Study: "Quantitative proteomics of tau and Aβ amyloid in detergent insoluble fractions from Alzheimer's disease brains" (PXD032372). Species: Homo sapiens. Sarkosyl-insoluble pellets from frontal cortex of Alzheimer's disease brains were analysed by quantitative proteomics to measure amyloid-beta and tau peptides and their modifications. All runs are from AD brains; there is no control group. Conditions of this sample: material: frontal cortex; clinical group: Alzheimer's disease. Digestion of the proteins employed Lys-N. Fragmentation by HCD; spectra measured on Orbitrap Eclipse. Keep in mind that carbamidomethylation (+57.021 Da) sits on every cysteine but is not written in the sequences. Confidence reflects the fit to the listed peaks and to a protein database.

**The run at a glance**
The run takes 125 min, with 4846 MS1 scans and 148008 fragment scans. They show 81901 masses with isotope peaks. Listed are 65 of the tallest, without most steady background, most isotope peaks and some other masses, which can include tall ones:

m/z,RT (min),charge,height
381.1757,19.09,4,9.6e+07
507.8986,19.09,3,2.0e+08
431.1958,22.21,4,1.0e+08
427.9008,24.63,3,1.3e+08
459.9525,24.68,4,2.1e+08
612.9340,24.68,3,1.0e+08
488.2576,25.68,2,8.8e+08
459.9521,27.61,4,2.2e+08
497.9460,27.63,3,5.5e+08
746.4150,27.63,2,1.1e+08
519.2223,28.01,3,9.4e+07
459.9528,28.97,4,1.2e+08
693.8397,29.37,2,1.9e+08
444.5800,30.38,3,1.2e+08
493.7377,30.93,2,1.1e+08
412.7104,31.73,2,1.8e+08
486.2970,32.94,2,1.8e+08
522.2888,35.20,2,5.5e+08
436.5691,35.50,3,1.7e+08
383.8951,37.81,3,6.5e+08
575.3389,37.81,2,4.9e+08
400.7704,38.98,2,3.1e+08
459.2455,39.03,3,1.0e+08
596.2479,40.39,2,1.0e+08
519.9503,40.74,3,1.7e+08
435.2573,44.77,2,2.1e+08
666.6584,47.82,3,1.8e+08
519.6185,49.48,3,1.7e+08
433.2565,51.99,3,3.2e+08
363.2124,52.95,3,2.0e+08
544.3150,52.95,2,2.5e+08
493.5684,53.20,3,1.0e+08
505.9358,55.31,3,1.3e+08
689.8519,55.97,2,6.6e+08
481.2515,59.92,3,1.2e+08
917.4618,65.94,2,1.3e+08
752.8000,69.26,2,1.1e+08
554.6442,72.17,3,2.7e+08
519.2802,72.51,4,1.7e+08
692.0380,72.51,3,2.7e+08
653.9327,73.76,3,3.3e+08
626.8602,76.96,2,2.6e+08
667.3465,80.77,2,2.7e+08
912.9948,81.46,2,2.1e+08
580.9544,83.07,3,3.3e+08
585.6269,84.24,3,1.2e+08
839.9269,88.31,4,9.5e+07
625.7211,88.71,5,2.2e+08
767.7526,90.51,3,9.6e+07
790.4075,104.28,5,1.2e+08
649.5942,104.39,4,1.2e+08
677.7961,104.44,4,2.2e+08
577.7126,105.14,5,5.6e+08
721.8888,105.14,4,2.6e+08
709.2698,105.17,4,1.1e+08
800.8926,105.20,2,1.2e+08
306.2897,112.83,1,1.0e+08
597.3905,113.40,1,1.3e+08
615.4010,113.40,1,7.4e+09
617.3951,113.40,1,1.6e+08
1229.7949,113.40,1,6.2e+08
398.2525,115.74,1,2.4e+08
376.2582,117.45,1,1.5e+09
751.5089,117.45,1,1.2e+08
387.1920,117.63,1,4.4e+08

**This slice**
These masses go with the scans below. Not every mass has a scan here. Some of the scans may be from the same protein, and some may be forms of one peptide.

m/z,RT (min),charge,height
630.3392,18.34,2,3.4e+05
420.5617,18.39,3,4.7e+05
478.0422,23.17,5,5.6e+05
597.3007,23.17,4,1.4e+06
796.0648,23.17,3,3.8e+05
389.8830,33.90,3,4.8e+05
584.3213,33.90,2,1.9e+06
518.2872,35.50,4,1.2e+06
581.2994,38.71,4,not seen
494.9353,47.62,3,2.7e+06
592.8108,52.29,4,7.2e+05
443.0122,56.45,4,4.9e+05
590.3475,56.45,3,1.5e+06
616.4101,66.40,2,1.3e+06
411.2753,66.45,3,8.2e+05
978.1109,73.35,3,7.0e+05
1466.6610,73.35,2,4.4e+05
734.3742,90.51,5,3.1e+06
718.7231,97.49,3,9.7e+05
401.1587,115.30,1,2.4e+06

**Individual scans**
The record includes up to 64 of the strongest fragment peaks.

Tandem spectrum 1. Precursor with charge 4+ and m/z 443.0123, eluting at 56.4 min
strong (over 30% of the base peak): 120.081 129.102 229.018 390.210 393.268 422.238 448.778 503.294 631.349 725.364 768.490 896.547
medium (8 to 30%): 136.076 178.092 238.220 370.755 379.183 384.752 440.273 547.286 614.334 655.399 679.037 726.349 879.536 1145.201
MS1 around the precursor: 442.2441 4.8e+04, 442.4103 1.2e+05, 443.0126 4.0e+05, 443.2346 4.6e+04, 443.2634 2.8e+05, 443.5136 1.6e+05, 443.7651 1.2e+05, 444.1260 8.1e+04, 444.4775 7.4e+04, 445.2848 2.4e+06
Suggested sequence: KVKLADIQIEQLNRT
Chance of being right: 90%
Other candidates: -
Fragment ions: 384.752: b7++; 390.210: y3+; 440.273: b8-NH3++; 448.778: b8++; 503.294: y4+; 614.334: y5-NH3+; 631.349: y5+; 768.490: b7+; 879.536: b8-NH3+; 896.547: b8+

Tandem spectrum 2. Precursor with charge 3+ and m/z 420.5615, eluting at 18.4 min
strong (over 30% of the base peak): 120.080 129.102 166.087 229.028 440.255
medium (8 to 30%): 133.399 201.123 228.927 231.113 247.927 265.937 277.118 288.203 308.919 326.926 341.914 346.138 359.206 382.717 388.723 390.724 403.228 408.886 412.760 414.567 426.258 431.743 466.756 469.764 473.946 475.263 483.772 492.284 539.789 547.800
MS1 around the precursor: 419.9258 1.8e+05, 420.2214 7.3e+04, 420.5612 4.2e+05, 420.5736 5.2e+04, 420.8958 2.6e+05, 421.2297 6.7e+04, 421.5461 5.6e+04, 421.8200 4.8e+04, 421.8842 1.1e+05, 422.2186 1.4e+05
Suggested sequence: KKKHEEVSQF
Chance of being right: 99%
Other candidates: -
Fragment ions: 120.080: imm(F); 129.102: b2++; 166.087: y1+; 277.118: y2-NH3+; 390.724: b6++; 431.743: b7-NH3++; 440.255: b7++; 475.263: b8-NH3++; 483.772: b8++; 547.800: b9++

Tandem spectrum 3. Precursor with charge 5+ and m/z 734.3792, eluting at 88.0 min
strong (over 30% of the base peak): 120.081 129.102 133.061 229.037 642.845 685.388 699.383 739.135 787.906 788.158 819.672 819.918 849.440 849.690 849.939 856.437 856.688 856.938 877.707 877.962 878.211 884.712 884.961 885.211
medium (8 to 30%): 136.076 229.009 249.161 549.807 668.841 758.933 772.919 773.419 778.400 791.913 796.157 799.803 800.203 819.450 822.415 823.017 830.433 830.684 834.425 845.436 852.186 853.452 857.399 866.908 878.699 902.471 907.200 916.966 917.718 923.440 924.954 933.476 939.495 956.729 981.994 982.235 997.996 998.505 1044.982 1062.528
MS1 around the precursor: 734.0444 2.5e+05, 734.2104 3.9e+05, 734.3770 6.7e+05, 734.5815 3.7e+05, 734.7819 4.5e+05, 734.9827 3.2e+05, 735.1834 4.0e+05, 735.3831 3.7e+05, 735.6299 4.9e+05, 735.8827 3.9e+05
Suggested sequence: KRQLPFRGDEGIFEESFIEERRQGLEQFIN
Chance of being right: 60%
Other candidates: -
Fragment ions: 120.081: imm(F); 133.061: y1+; 549.807: b9++; 642.845: b11++; 699.383: b12++; 772.919: b13++; 773.419: b13++ iso1; 917.718: precursor++++; 924.954: y15-NH3++; 933.476: y15++; 997.996: y16++; 998.505: y16++ iso1; 1062.528: y17++

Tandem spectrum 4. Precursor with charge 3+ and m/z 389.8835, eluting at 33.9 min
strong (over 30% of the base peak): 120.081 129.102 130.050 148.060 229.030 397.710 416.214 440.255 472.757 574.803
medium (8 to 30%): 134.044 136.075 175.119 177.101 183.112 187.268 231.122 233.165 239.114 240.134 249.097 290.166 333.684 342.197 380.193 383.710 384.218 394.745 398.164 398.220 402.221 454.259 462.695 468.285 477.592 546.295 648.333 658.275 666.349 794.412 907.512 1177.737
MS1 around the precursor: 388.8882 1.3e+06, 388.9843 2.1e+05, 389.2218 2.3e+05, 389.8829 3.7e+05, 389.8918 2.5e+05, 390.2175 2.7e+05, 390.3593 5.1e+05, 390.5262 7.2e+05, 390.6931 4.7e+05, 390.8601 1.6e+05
Suggested sequence: KEAIHSQLLE
Chance of being right: 99%
Other candidates: -
Fragment ions: 130.050: y1-H2O+; 148.060: y1+; 240.134: b2-H2O+; 290.166: b5++; 333.684: b6++; 397.710: b7++; 454.259: b8++; 666.349: b6+; 794.412: b7+; 907.512: b8+

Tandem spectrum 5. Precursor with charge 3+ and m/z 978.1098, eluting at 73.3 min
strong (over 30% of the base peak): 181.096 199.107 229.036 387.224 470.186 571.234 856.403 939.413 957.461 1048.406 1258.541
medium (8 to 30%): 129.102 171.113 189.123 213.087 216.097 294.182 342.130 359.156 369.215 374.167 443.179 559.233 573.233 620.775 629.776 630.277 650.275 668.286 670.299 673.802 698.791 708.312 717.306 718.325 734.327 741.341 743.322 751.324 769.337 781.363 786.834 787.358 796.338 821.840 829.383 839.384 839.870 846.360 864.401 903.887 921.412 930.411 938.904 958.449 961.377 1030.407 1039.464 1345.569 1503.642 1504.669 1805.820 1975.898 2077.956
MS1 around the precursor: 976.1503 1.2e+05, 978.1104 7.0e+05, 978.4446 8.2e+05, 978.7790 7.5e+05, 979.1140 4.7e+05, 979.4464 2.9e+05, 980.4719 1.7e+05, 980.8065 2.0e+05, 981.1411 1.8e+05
Suggested sequence: KEEGDASEDSPLSSASSQAVTPDEQPTLG
Chance of being right: 99%
Other candidates: -
Fragment ions: 171.113: y2-H2O+; 181.096: internal-TP-H2O; 189.123: y2+; 199.107: internal-TP; 213.087: internal-PD; 216.097: internal-SQ; 342.130: internal-PDE; 359.156: b7++; 369.215: y4-H2O+; 374.167: internal-ASSQ; 387.224: y4+; 443.179: internal-TPDE; 470.186: internal-PDEQ; 559.233: b5+; 573.233: b11++; 620.775: b12-H2O++; 629.776: b12++; 630.277: b6+; 668.286: internal-PDEQPT; 717.306: b7+; 741.341: y7-H2O+; 743.322: b15-H2O++; 786.834: b16-H2O++; 839.384: y8-NH3+; 846.360: b8+; 856.403: y8+; 938.904: b19++; 939.413: b19++ iso1; 957.461: y9+; 961.377: b9+; 1030.407: b10-H2O+; 1048.406: b10+; 1258.541: b12+; 1345.569: b13+; 1503.642: b15+; 1975.898: b20+

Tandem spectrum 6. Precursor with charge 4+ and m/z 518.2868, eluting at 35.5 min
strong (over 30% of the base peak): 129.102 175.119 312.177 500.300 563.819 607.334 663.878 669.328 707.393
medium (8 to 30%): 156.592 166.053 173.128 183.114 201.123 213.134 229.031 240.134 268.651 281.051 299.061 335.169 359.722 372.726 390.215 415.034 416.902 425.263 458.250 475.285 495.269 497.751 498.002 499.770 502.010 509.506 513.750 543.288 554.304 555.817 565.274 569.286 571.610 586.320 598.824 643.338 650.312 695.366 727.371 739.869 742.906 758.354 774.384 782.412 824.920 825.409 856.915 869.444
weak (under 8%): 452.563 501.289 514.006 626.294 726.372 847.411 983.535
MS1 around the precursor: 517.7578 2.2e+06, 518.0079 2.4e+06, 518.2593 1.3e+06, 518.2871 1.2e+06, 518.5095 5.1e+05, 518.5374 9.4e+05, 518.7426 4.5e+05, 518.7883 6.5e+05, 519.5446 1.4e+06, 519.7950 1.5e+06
Suggested sequence: KSLEQASLSPLGDRRPSTK
Chance of being right: 90%
Other candidates: -
Fragment ions: 129.102: y1-H2O+; 372.726: y6++; 563.819: y10++; 569.286: b5-NH3+; 586.320: b5+; 598.824: y11-NH3++; 607.334: y11++; 663.878: y12++; 707.393: y13++; 726.372: b7-H2O+; 742.906: y14++
Likely interfering peptide: KEVSM(+15.99)DDHKLSLDELHR (4+, m/z 517.76): 175.119: y1+; 312.177: y2+; 425.263: y3+; 554.304: y4+; 669.328: y5+; 782.412: y6+; 869.444: y7+

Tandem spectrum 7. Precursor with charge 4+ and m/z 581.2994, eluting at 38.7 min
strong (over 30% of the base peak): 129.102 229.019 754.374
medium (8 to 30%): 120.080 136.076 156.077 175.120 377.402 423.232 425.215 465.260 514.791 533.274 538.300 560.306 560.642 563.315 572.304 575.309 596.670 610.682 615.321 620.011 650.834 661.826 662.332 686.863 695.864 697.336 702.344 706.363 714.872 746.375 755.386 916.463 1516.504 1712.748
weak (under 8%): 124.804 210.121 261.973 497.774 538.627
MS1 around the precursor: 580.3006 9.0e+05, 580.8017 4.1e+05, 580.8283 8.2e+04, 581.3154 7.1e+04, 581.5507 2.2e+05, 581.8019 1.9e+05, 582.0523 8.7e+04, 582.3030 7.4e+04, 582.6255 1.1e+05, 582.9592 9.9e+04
Suggested sequence: KKSDISRNAYSRYNTISYR
Chance of being right: 90%
Other candidates: -
Fragment ions: 129.102: b2++; 136.076: imm(Y); 175.120: y1+; 425.215: y3+; 465.260: b8++; 538.300: y4+; 661.826: y10++; 662.332: b17+++; 697.336: y11++; 754.374: y12++; 916.463: y7+

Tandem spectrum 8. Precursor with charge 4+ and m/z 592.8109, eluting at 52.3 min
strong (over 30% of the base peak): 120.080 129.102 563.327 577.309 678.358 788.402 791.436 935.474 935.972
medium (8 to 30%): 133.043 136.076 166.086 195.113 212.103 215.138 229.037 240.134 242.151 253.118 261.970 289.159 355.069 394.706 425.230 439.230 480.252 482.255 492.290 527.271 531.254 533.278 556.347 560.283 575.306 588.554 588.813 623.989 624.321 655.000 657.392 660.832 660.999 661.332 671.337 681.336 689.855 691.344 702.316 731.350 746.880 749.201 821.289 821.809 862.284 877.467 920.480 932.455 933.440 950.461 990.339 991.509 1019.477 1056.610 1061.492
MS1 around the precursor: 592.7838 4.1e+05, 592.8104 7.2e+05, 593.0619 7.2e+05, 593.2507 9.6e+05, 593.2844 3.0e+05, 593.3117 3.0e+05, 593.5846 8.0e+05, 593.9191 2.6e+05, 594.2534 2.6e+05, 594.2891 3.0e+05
Suggested sequence: KELQPGSHIQSDKEIDAFVRA
Chance of being right: 90%
Other candidates: -
Fragment ions: 120.080: imm(F); 240.134: b2-H2O+; 439.230: b8++; 482.255: b4-NH3+; 492.290: y4+; 563.327: y5+; 588.554: precursor-NH3++++; 623.989: y17+++; 624.321: y17+++ iso1; 660.832: b12++; 661.332: y6-NH3+; 678.358: y6+; 681.336: y12-NH3++; 689.855: y12++; 791.436: y7+; 877.467: b8+; 920.480: y8+; 935.474: y17++; 935.972: y17++ iso1

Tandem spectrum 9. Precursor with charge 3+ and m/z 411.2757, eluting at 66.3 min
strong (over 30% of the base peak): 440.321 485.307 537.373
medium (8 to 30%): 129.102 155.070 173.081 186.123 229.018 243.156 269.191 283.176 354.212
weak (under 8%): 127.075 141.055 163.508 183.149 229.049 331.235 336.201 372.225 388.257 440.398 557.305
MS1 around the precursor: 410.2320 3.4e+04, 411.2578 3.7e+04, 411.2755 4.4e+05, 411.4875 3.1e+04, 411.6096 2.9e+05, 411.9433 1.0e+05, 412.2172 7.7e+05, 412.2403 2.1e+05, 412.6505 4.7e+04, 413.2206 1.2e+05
Suggested sequence: KIVVPPLPGKAL
Chance of being right: 90%
Other candidates: -
Fragment ions: 186.123: internal-GK; 243.156: y5++; 269.191: b5++; 283.176: internal-PGK; 331.235: y3+; 354.212: internal-PGKA; 388.257: y4+; 440.321: b4+; 485.307: y5+; 537.373: b5+

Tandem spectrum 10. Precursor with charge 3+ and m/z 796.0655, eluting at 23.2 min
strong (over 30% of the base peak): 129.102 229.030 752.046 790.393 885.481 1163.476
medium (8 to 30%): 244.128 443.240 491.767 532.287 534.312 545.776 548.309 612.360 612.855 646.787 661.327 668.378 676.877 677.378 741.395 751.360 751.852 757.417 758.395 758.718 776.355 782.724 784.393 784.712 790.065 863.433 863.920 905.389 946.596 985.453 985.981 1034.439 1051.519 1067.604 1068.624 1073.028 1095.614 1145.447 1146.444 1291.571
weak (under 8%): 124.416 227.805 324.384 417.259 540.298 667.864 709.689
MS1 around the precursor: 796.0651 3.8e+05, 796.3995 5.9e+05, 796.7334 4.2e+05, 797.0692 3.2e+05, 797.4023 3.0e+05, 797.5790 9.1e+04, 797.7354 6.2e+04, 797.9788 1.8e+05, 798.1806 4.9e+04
Suggested sequence: KERITEQPLKEEEDEDRKN
Chance of being right: 99%
Other candidates: -
Fragment ions: 244.128: y2-NH3+; 417.259: y3+; 443.240: b7++; 491.767: b8++; 532.287: y4+; 548.309: b9++; 612.360: b10++; 661.327: y5+; 667.864: b11-H2O++; 668.378: b11-NH3++; 676.877: b11++; 677.378: b11++ iso1; 741.395: b12++; 751.360: y12++; 757.417: b6+; 776.355: y6+; 790.065: precursor-H2O+++; 790.393: precursor-NH3+++; 863.433: b14++; 885.481: b7+; 905.389: y7+; 985.453: b16++; 1034.439: y8+; 1095.614: b9+; 1146.444: y9-NH3+; 1163.476: y9+; 1291.571: y10+

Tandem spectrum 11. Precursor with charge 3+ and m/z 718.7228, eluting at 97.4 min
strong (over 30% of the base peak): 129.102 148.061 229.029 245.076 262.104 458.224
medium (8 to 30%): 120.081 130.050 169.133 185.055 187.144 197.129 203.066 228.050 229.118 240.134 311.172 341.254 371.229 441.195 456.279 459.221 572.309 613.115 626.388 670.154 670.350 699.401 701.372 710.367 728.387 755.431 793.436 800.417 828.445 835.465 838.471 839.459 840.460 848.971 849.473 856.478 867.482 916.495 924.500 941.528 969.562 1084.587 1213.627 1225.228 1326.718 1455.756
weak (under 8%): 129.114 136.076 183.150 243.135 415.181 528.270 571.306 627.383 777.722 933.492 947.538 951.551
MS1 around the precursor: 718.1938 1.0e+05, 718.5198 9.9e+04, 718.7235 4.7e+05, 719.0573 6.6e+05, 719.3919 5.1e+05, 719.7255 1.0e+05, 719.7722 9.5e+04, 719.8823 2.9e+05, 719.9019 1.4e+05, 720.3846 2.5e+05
Suggested sequence: KVIDGLETLDELEKLPVNE
Chance of being right: 99%
Other candidates: -
Fragment ions: 130.050: y1-H2O+; 148.061: y1+; 169.133: internal-PV-CO; 197.129: internal-PV; 229.118: internal-ID; 243.135: internal-LE; 245.076: y2-NH3+; 262.104: y2+; 311.172: internal-PVN; 341.254: b3+; 371.229: internal-LEK; 415.181: internal-DGLE; 441.195: y4-NH3+; 456.279: b4+; 458.224: y4+; 571.306: y5+; 626.388: b6+; 699.401: y6+; 728.387: b13++; 755.431: b7+; 828.445: y7+; 838.471: b8-H2O+; 839.459: b8-NH3+; 840.460: b15-NH3++; 848.971: b15++; 849.473: b15++ iso1; 856.478: b8+; 924.500: y8-NH3+; 941.528: y8+; 951.551: b9-H2O+; 969.562: b9+; 1084.587: b10+; 1213.627: b11+; 1326.718: b12+; 1455.756: b13+

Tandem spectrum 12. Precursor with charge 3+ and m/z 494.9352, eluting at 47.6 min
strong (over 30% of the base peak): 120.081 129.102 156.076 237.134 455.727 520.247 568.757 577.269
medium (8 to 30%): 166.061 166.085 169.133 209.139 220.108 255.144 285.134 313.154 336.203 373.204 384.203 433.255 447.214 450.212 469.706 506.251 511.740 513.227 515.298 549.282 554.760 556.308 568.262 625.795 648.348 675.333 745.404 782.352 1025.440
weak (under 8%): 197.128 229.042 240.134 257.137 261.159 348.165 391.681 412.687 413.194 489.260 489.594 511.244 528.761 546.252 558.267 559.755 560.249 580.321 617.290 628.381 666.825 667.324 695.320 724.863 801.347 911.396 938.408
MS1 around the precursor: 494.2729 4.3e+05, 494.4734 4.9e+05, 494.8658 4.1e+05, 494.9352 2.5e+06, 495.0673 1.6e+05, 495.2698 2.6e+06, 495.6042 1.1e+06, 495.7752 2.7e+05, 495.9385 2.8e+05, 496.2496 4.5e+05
Suggested sequence: KENPEEKLFIVH
Chance of being right: 90%
Other candidates: -
Fragment ions: 120.081: imm(F); 156.076: y1+; 237.134: y2-H2O+; 240.134: b2-H2O+; 255.144: y2+; 489.260: precursor-NH3+++; 489.594: precursor-NH3+++ iso1; 515.298: y4+; 549.282: b9-H2O++; 556.308: y9++; 628.381: y5+

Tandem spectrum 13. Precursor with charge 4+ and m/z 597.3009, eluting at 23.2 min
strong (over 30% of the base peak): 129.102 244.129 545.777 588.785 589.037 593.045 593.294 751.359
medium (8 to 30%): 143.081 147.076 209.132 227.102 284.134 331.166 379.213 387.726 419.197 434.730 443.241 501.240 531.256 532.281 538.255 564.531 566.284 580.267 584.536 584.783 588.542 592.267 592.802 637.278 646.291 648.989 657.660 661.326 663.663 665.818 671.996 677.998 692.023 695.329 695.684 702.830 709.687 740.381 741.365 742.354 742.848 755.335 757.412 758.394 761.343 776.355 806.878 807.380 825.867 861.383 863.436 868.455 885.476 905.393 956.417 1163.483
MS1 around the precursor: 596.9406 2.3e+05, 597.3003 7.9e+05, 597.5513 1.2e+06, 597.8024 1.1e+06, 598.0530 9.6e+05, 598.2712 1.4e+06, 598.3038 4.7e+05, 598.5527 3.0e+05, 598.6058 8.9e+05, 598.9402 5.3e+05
Same neutral mass as scan 10, at another charge and at about the same time. Recurring here: scan 10's b7++, b14++, y4+, y5+, y6+, y7+, y9+ and y12++.
Suggested sequence: KERITEQPLKEEEDEDRKN
Chance of being right: 99%
Other candidates: -
Fragment ions: 209.132: y3++; 244.129: y2-NH3+; 331.166: y5++; 379.213: b6++; 434.730: b7-NH3++; 443.241: b7++; 501.240: y12+++; 532.281: y4+; 592.802: precursor-H2O++++; 593.045: precursor-NH3++++; 593.294: precursor-NH3++++ iso1; 637.278: y10-H2O++; 646.291: y10++; 661.326: y5+; 702.830: y11++; 742.354: y12-H2O++; 742.848: y12-NH3++; 751.359: y12++; 757.412: b6+; 776.355: y6+; 806.878: y13-NH3++; 807.380: y13-NH3++ iso1; 863.436: b14++; 868.455: b7-NH3+; 885.476: b7+; 905.393: y7+; 1163.483: y9+

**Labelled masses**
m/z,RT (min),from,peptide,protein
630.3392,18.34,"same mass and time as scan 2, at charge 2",KKKHEEVSQF,ERMN
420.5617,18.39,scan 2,KKKHEEVSQF,ERMN
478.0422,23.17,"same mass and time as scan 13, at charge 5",KERITEQPLKEEEDEDRKN,ERMN
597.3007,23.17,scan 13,KERITEQPLKEEEDEDRKN,ERMN
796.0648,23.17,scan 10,KERITEQPLKEEEDEDRKN,ERMN
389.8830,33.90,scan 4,KEAIHSQLLE,PFDN1
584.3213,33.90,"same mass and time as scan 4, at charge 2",KEAIHSQLLE,PFDN1
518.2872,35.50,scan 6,KSLEQASLSPLGDRRPSTK,CNK3/IPCEF1 (or a close relative)
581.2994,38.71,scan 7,KKSDISRNAYSRYNTISYR,ERMN
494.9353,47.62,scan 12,KENPEEKLFIVH,ERMN
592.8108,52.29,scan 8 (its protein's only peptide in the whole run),KELQPGSHIQSDKEIDAFVRA,CHDH (rests on one peptide)
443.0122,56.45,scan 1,KVKLADIQIEQLNRT,PFDN1
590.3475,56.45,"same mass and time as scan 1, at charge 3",KVKLADIQIEQLNRT,PFDN1
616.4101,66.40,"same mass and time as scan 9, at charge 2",KIVVPPLPGKAL,SNX12
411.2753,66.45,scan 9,KIVVPPLPGKAL,SNX12
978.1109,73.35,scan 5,KEEGDASEDSPLSSASSQAVTPDEQPTLG,ERMN
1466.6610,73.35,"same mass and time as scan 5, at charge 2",KEEGDASEDSPLSSASSQAVTPDEQPTLG,ERMN
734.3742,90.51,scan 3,KRQLPFRGDEGIFEESFIEERRQGLEQFIN (uncertain),"SNX12, if the peptide is right"
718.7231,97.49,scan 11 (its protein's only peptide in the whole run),KVIDGLETLDELEKLPVNE,PPIL3 (rests on one peptide)
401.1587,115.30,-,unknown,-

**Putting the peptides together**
- Scans 1 and 4: 2 peptides of Prefoldin subunit 1 (PFDN1, O60925). These scans cover residues 26-40 and 73-82 of its 122 residues.
- Scans 2, 5, 7, 10, 12 and 13: 5 peptides of Ermin (ERMN, Q8TAM6). These scans cover residues 80-91, 131-149 and 207-264 of its 284 residues.